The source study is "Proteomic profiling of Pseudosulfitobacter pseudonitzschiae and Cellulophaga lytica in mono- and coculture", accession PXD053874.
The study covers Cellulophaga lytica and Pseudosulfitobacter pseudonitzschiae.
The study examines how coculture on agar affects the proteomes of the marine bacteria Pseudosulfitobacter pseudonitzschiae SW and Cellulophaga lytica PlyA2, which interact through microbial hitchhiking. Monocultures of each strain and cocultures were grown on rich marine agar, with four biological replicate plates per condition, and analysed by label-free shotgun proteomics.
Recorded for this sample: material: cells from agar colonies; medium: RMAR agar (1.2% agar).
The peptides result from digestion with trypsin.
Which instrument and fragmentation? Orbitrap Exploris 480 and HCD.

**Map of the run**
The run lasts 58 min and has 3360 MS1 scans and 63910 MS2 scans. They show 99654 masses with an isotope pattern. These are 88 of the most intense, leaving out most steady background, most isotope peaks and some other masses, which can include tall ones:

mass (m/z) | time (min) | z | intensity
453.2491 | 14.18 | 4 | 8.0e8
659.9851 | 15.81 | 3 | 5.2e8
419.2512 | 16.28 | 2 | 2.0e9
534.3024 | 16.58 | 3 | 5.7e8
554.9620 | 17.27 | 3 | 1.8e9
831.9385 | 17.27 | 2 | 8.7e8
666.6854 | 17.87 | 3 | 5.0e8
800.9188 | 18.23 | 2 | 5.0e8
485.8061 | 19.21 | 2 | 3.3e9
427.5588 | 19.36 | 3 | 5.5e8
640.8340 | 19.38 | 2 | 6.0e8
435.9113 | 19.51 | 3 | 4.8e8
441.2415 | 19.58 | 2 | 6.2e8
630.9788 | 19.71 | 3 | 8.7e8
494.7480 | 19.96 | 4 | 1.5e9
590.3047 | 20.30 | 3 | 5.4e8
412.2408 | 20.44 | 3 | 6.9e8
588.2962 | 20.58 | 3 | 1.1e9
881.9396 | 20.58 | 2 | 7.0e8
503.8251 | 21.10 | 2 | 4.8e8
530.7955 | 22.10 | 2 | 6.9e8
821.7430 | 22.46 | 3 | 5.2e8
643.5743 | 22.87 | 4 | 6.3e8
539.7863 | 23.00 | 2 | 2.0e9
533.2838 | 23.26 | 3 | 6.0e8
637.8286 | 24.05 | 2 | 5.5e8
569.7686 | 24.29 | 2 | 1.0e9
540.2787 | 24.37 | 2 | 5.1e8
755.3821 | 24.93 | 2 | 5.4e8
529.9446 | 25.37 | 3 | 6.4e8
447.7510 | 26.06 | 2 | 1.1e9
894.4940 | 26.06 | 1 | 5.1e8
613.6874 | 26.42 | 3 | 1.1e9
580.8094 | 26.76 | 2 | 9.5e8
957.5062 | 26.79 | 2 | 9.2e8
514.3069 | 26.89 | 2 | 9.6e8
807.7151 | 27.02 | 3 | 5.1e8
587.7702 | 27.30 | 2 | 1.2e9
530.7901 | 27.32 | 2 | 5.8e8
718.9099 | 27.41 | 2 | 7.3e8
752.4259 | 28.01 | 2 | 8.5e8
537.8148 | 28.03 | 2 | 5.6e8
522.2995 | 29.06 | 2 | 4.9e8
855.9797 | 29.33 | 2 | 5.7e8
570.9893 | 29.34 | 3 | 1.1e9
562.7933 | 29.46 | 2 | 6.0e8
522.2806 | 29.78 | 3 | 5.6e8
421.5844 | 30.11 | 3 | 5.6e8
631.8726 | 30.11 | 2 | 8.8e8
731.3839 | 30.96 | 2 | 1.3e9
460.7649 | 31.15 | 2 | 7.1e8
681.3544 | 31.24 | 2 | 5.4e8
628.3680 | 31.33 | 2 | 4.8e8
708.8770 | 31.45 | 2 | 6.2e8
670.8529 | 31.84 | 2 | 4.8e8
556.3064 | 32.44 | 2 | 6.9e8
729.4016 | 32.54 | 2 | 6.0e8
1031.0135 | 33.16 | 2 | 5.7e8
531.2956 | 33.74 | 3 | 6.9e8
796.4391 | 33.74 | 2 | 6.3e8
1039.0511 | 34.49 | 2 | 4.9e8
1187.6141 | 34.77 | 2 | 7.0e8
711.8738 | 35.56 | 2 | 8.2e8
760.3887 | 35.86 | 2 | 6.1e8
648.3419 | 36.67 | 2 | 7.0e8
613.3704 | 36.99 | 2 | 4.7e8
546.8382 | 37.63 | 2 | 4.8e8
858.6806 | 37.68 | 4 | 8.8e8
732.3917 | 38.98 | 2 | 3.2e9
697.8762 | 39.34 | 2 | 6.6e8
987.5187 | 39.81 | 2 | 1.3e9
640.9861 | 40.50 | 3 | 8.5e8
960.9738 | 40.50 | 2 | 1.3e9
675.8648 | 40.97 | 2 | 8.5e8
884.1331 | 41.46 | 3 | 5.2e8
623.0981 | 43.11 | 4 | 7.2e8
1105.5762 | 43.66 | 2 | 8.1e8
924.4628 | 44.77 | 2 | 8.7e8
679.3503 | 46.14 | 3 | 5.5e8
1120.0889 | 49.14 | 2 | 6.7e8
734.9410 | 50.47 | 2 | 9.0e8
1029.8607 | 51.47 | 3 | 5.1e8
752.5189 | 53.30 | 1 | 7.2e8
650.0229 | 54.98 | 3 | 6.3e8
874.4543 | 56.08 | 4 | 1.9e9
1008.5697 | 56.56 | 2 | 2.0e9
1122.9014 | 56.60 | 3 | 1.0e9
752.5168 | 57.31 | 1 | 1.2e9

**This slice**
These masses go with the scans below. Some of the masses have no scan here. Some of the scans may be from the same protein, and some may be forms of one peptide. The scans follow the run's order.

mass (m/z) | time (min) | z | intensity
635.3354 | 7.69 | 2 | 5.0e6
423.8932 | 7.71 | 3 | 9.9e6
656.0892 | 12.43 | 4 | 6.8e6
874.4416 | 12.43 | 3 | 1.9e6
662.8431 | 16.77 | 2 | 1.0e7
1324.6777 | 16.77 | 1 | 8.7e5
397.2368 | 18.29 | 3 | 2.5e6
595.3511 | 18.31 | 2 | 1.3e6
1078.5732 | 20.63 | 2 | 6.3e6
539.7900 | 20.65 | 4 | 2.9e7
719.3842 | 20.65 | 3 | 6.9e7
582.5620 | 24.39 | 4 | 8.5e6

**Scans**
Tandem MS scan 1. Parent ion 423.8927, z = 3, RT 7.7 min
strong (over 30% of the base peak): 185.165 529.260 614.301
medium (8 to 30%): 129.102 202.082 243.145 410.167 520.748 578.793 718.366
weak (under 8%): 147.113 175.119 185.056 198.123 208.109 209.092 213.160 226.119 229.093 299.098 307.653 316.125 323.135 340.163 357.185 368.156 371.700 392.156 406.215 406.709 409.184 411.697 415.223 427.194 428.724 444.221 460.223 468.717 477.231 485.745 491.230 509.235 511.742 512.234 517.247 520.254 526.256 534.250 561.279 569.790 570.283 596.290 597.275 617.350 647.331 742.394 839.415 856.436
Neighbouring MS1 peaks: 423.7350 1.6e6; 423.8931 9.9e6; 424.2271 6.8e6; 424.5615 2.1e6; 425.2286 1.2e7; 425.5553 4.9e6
Interpreted peaks: y1 at 175.119; y4 at 460.223; y5 at 517.247; y6 at 614.301; y6^2 at 307.653; y7 at 742.394; y7^2 at 371.700; y8 at 856.436; y8^2 at 428.724; y9^2 at 485.745; y10^2 at 529.260; y11^2 at 578.793; b2 at 213.160; y6-17 at 597.275; y8-17 at 839.415; y9-17^2 at 477.231; y10-18^2 at 520.254; y10-17^2 at 520.748; y11-18^2 at 569.790; y11-17^2 at 570.283; a2 at 185.165; int(SN) at 202.082; int(NN) at 229.093; int(NK) at 243.145; int(SNN) at 316.125; int(NNK) at 357.185; int(SNNK) at 444.221
Shortlist:
1. IVSNNKPGGNNR | 99%
From: Translation initiation factor IF-2 (infB, F0RCH9)

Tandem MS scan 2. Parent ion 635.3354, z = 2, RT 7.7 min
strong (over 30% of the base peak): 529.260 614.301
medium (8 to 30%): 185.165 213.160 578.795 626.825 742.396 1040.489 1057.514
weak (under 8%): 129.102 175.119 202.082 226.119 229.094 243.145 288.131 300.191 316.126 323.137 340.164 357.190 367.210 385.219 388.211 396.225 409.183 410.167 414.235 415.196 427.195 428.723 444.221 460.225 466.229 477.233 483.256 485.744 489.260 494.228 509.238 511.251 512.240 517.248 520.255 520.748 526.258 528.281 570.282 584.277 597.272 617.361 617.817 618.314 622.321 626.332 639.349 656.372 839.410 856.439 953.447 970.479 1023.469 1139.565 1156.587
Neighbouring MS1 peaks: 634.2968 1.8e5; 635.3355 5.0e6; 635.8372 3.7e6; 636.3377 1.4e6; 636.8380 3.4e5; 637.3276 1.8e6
Same neutral mass as scan 1, in a different charge state and at about the same time. Shared peaks include scan 1's y5, y6, y7, y8, y8^2, y9^2, y10^2 and y11^2.
Interpreted peaks: y1 at 175.119; y4 at 460.225; y5 at 517.248; y6 at 614.301; y7 at 742.396; y8 at 856.439; y8^2 at 428.723; y9 at 970.479; y9^2 at 485.744; y10 at 1057.514; y10^2 at 529.260; y11 at 1156.587; y11^2 at 578.795; b2 at 213.160; b3 at 300.191; b4 at 414.235; b5 at 528.281; b6 at 656.372; y6-17 at 597.272; y8-17 at 839.410; y9-17 at 953.447; y9-17^2 at 477.233; y10-17 at 1040.489; y10-18^2 at 520.255; y10-17^2 at 520.748; y11-17 at 1139.565; y11-17^2 at 570.282; b4-18 at 396.225; b5-17 at 511.251; b6-17 at 639.349; a2 at 185.165; prec-18^2 at 626.332; prec-17^2 at 626.825; int(SN) at 202.082; int(NN) at 229.094; int(NK) at 243.145; int(SNN) at 316.126; int(NNK) at 357.190; int(VSNN) at 415.196; int(SNNK) at 444.221
Shortlist:
1. IVSNNKPGGNNR | 99%
From: Translation initiation factor IF-2 (infB, F0RCH9)

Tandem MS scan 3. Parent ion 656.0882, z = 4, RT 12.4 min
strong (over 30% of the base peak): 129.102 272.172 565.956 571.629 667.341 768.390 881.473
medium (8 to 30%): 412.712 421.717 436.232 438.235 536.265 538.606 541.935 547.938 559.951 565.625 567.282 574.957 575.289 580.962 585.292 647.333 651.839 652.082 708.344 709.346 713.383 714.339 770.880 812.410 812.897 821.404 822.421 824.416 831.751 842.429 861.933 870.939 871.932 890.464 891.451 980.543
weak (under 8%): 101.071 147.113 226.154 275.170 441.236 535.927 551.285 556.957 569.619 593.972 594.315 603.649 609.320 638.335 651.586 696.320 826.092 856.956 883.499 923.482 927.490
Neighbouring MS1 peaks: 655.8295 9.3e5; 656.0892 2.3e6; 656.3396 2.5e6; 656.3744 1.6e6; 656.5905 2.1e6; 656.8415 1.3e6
Interpreted peaks: y1 at 147.113; y2 at 275.170; y3 at 438.235; y5 at 667.341; y6 at 768.390; y7 at 881.473; y7^2 at 441.236; y8 at 980.543; y15^2 at 890.464; y15^3 at 593.972; y21^3 at 831.751; b2 at 226.154; b5 at 585.292; b6 at 713.383; b7 at 842.429; b7^2 at 421.717; b13^2 at 770.880; b14^2 at 821.404; b14^3 at 547.938; b15^2 at 870.939; b15^3 at 580.962; b16^2 at 927.490; y1-18 at 129.102; b5-18 at 567.282; b7-18 at 824.416; b7-18^2 at 412.712; b14-17^2 at 812.897; b15-18^2 at 861.933; prec-18^4 at 651.586; prec-17^4 at 651.839; immonium Q at 101.071
Shortlist:
1. KPEETKEPETKENTVITTQYQK | 99%
From: Translation initiation factor IF-2 (infB, F0RCH9)

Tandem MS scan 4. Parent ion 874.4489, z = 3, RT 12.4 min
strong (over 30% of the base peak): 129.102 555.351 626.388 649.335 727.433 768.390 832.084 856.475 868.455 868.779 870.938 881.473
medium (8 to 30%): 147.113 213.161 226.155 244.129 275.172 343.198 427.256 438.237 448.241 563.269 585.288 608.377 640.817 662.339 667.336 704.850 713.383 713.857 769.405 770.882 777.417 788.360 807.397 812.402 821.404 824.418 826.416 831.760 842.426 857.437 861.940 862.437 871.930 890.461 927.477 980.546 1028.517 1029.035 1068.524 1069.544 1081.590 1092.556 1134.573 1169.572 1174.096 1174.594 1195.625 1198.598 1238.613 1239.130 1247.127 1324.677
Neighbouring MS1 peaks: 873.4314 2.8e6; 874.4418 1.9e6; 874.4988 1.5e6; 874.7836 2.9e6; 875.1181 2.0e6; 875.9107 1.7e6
The same neutral mass as scan 3, in a different charge state and at about the same time. The peaks in common include that scan's y1, y2, y3, y5, y6, y7, y8 and y15^2.
Interpreted peaks: y1 at 147.113; y2 at 275.172; y3 at 438.237; y5 at 667.336; y6 at 768.390; y7 at 881.473; y8 at 980.546; y9 at 1081.590; y10 at 1195.625; y11 at 1324.677; y13^2 at 777.417; y15^2 at 890.461; y18^2 at 1069.544; y20^2 at 1198.598; y21^2 at 1247.127; b2 at 226.155; b5 at 585.288; b6 at 713.383; b7 at 842.426; b9 at 1068.524; b10 at 1169.572; b11^2 at 649.335; b12^2 at 713.857; b13^2 at 770.882; b14^2 at 821.404; b15^2 at 870.938; b16^2 at 927.477; b18^2 at 1028.517; b19^2 at 1092.556; b20^2 at 1174.096; y1-18 at 129.102; y21-17^2 at 1238.613; b7-18 at 824.418; b11-17^2 at 640.817; b12-18^2 at 704.850; b14-18^2 at 812.402; b15-18^2 at 861.940; prec-18^3 at 868.455; prec-17^3 at 868.779; int(VI) at 213.161; b20^2 M+1 at 1174.594
Shortlist:
1. KPEETKEPETKENTVITTQYQK | 99%
From: Translation initiation factor IF-2 (infB, F0RCH9)

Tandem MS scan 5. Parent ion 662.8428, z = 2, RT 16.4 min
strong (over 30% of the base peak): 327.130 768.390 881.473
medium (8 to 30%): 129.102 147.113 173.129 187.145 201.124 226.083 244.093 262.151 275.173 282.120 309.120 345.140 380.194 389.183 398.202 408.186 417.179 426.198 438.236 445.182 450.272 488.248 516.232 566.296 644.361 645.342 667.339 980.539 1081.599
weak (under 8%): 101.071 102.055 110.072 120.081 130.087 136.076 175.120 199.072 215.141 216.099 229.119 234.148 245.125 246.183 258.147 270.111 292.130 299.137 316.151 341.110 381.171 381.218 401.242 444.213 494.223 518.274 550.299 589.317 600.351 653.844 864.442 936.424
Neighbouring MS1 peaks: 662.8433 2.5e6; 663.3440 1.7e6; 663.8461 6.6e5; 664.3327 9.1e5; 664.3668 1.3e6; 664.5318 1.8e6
Against scan 3, the neutral mass is about 1296.65 Da lighter. Shared peaks include scan 3's y1, y2, y3, y5, y6, y7 and y8.
Interpreted peaks: y1 at 147.113; y2 at 275.173; y3 at 438.236; y4 at 566.296; y5 at 667.339; y6 at 768.390; y7 at 881.473; y8 at 980.539; y9 at 1081.599; b2 at 244.093; b3 at 345.140; b4 at 444.213; y1-18 at 129.102; y1-17 at 130.087; y2-17 at 258.147; y7-17 at 864.442; y10-18^2 at 589.317; b2-18 at 226.083; b3-18 at 327.130; b4-18 at 426.198; a1 at 102.055; a2 at 216.099; prec-18^2 at 653.844; int(TV-28) at 173.129; int(IT-28) at 187.145; int(TV) at 201.124; int(IT) at 215.141; int(QY) at 292.130; int(TTQY) at 494.223; immonium Q at 101.071; immonium Y at 136.076
Shortlist:
1. ENTVITTQYQK | 99%
From: Translation initiation factor IF-2 (infB, F0RCH9)

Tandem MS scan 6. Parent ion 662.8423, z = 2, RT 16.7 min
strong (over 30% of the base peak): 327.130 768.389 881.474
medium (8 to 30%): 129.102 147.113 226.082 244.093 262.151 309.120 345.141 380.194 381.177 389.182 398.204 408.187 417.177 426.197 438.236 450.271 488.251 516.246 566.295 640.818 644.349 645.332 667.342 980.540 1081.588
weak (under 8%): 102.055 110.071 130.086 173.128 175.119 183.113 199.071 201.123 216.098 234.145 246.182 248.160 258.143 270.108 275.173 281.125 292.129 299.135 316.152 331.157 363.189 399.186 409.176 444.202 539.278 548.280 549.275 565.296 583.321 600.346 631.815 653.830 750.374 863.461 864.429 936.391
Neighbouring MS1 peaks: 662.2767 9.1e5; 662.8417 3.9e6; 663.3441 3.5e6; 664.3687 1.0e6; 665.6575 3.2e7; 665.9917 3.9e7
The same precursor as scan 5 and at about the same time. Shared peaks include that scan's y2, y3, y4, y5, y6, y7, y8 and y9.
Interpreted peaks: y1 at 147.113; y2 at 275.173; y3 at 438.236; y4 at 566.295; y5 at 667.342; y6 at 768.389; y7 at 881.474; y8 at 980.540; y9 at 1081.588; b2 at 244.093; b3 at 345.141; y1-18 at 129.102; y1-17 at 130.086; y2-17 at 258.143; y4-18 at 548.280; y6-18 at 750.374; y7-18 at 863.461; b2-18 at 226.082; b3-18 at 327.130; b4-18 at 426.197; b5-18 at 539.278; a1 at 102.055; a2 at 216.098; prec-18^2 at 653.830; int(TV-28) at 173.128; int(TV-18) at 183.113; int(TV) at 201.123; int(QY) at 292.129
Shortlist:
1. ENTVITTQYQK | 99%
From: Translation initiation factor IF-2 (infB, F0RCH9)

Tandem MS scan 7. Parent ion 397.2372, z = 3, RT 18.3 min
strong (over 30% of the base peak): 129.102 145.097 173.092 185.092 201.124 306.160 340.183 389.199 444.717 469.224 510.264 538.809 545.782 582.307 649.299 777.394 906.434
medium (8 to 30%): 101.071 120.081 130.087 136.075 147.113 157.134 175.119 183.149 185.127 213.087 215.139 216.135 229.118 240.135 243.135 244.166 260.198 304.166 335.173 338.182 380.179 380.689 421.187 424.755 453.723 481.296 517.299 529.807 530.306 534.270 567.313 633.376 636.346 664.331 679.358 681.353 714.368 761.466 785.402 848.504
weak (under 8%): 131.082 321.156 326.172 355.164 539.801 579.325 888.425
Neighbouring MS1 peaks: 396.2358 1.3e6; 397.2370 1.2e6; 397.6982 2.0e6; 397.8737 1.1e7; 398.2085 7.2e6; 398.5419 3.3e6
Interpreted peaks: y1 at 147.113; y2 at 244.166; y5 at 633.376; y6 at 761.466; y7 at 848.504; y7^2 at 424.755; y8^2 at 481.296; y9^2 at 538.809; b2 at 229.118; y1-18 at 129.102; y1-17 at 130.087; y9-18^2 at 529.807; a2 at 201.124; immonium F at 120.081; y9-18^2 M+1 at 530.306
Shortlist:
1. IDLSKFNKPK | 99%
From: Translation initiation factor IF-2 (infB, F0RCH9)
Probable second peptide in the scan: TALEKDIDMR (3+, m/z 397.87): b2 at 173.092; y1 at 175.119; y2 at 306.160; y3 at 421.187; y4 at 534.270; y5 at 649.299; y6 at 777.394; y7 at 906.434

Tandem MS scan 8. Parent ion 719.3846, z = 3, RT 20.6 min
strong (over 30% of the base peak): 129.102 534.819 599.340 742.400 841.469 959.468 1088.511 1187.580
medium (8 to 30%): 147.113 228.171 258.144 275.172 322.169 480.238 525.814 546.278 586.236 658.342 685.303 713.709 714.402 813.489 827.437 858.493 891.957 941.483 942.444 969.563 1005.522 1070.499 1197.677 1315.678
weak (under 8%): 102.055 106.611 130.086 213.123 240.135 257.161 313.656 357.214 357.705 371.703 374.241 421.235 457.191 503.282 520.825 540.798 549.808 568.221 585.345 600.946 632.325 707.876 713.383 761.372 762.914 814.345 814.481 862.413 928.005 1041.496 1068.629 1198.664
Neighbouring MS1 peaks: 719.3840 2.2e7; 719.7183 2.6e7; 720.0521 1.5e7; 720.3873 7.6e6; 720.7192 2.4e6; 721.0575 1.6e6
Interpreted peaks: y1 at 147.113; y2 at 275.172; y3 at 374.241; y4 at 503.282; y5 at 632.325; y6 at 761.372; y7 at 862.413; y8 at 959.468; y8^2 at 480.238; y9 at 1088.511; y10 at 1187.580; y11 at 1315.678; y11^2 at 658.342; y12^2 at 707.876; b5 at 546.278; b6^2 at 322.169; b7 at 742.400; b7^2 at 371.703; b8 at 841.469; b8^2 at 421.235; b9 at 969.563; b10 at 1068.629; b10^2 at 534.819; b11 at 1197.677; b11^2 at 599.340; b14^2 at 762.914; b15^2 at 827.437; b16^2 at 891.957; b17^2 at 941.483; b18^2 at 1005.522; y1-18 at 129.102; y1-17 at 130.086; y2-18 at 257.161; y2-17 at 258.144; y3-17 at 357.214; y8-17 at 942.444; y9-18 at 1070.499; b6-17^2 at 313.656; b10-18^2 at 525.814; a7 at 714.402; prec-18^3 at 713.383; prec-17^3 at 713.709; int(VK) at 228.171; int(EPTE) at 457.191; int(PTEEE) at 586.236; int(PTEEEV) at 685.303; immonium E at 102.055
Shortlist:
1. GRFNAPVVKVEPTEEEVQK | 99%
From: Translation initiation factor IF-2 (infB, F0RCH9)

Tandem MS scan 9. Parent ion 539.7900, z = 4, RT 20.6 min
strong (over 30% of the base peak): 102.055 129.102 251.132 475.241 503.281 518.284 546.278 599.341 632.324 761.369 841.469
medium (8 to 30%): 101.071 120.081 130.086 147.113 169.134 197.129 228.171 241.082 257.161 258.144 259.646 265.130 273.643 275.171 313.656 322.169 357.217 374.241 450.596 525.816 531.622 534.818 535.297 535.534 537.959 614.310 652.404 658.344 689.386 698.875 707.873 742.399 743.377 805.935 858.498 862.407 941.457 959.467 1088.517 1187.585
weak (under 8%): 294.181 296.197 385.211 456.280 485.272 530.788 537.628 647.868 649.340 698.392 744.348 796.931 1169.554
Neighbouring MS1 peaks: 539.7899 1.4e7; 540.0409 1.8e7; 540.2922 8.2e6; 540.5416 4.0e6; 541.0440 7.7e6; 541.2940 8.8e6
The same neutral mass as scan 8, at another charge and at about the same time. Recurring here: that scan's y5, y6, y7, y8, y9, y10, y11^2 and y12^2.
Interpreted peaks: y1 at 147.113; y2 at 275.171; y3 at 374.241; y4 at 503.281; y5 at 632.324; y6 at 761.369; y7 at 862.407; y8 at 959.467; y9 at 1088.517; y10 at 1187.585; y11^2 at 658.344; y12^2 at 707.873; y14^2 at 805.935; y14^3 at 537.628; b4 at 475.241; b5 at 546.278; b5^2 at 273.643; b6^2 at 322.169; b7 at 742.399; b8 at 841.469; b10^2 at 534.818; b11^2 at 599.341; b12^2 at 647.868; b13^2 at 698.392; y1-18 at 129.102; y1-17 at 130.086; y2-18 at 257.161; y2-17 at 258.144; y3-17 at 357.217; y4-18 at 485.272; y5-18 at 614.310; y6-17 at 744.348; y8-18 at 941.457; y11-18^2 at 649.340; y12-18^2 at 698.875; y14-18^2 at 796.931; b5-17^2 at 265.130; b6-17^2 at 313.656; b10-18^2 at 525.816; b13-18^2 at 689.386; a5 at 518.284; prec-17^4 at 535.534; int(PV-28) at 169.134; int(PV) at 197.129; int(VK) at 228.171; int(PVV) at 296.197; int(VKVE) at 456.280; int(PVVKVE) at 652.404; immonium Q at 101.071; immonium E at 102.055; immonium F at 120.081; y14^3 M+1 at 537.959
Shortlist:
1. GRFNAPVVKVEPTEEEVQK | 99%
From: Translation initiation factor IF-2 (infB, F0RCH9)

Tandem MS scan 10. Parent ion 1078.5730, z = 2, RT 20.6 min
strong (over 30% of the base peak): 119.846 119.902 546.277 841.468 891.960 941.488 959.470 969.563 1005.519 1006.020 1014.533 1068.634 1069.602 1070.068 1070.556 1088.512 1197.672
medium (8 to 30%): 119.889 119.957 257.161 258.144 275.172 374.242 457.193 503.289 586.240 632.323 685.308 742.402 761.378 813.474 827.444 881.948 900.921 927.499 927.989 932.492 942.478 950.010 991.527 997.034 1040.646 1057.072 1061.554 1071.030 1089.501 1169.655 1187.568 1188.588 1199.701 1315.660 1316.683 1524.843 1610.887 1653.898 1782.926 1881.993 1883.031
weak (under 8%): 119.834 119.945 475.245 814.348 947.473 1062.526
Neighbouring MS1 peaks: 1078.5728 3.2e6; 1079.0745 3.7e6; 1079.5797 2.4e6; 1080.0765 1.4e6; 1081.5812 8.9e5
Same neutral mass as scan 8, in a different charge state and at about the same time. Recurring here: that scan's y3, y4, y5, y6, y8, y9, y10 and y11.
Interpreted peaks: y2 at 275.172; y3 at 374.242; y4 at 503.289; y5 at 632.323; y6 at 761.378; y8 at 959.470; y9 at 1088.512; y10 at 1187.568; y11 at 1315.660; y14 at 1610.887; b4 at 475.245; b5 at 546.277; b7 at 742.402; b8 at 841.468; b9 at 969.563; b10 at 1068.634; b11 at 1197.672; b14 at 1524.843; b15^2 at 827.444; b16 at 1782.926; b16^2 at 891.960; b17 at 1881.993; b17^2 at 941.488; b18^2 at 1005.519; y2-18 at 257.161; y2-17 at 258.144; b17-18^2 at 932.492; a8 at 813.474; a10 at 1040.646; prec-17^2 at 1070.068; int(EPTE) at 457.193; int(PTEEE) at 586.240; int(PTEEEV) at 685.308; b18^2 M+1 at 1006.020
Shortlist:
1. GRFNAPVVKVEPTEEEVQK | 99%
From: Translation initiation factor IF-2 (infB, F0RCH9)

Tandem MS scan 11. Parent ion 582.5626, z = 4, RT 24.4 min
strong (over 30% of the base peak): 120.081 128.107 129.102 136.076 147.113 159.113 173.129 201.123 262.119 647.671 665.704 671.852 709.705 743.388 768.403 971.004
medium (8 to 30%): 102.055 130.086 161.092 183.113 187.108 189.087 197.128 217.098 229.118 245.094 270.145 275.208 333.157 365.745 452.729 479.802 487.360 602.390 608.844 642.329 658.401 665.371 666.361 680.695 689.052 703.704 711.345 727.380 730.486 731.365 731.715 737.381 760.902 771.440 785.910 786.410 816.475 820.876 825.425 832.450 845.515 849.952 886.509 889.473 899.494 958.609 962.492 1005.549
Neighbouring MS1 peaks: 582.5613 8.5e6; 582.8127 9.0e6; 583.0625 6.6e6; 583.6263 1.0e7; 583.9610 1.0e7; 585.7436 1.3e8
Interpreted peaks: y5 at 658.401; y7 at 886.509; y11^2 at 671.852; y13^2 at 785.910; y14^2 at 849.952; y15^2 at 899.494; y17^3 at 665.371; y18^3 at 689.052; b2 at 262.119; b3 at 333.157; b2-17 at 245.094; immonium E at 102.055; immonium F at 120.081; y17^3 M+1 at 665.704; y13^2 M+1 at 786.410
Shortlist:
1. FNAPVVKVEPTEEEVQKQVR as its M+1 isotope | 80%
From: Translation initiation factor IF-2 (infB, F0RCH9), if the peptide is right

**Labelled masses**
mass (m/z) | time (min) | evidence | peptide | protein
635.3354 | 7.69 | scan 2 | IVSNNKPGGNNR | infB
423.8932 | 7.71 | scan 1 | IVSNNKPGGNNR | infB
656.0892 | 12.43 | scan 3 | KPEETKEPETKENTVITTQYQK | infB
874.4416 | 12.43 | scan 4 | KPEETKEPETKENTVITTQYQK | infB
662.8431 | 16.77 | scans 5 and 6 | ENTVITTQYQK | infB
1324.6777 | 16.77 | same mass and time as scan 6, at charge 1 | ENTVITTQYQK | infB
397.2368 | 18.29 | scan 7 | IDLSKFNKPK | infB
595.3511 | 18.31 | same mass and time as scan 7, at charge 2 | IDLSKFNKPK | infB
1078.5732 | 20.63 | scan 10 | GRFNAPVVKVEPTEEEVQK | infB
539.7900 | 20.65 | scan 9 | GRFNAPVVKVEPTEEEVQK | infB
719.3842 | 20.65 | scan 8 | GRFNAPVVKVEPTEEEVQK | infB
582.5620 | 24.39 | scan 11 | FNAPVVKVEPTEEEVQKQVR as its M+1 isotope (uncertain) | infB, if the peptide is right

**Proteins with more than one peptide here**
- Scans 1, 2, 3, 4, 5, 6, 7, 8, 9 and 10: 5 peptides of Translation initiation factor IF-2 (infB, F0RCH9). These scans cover residues 213-234, 245-254, 275-286 and 302-320 of its 947 residues. Scan 11 may belong here too.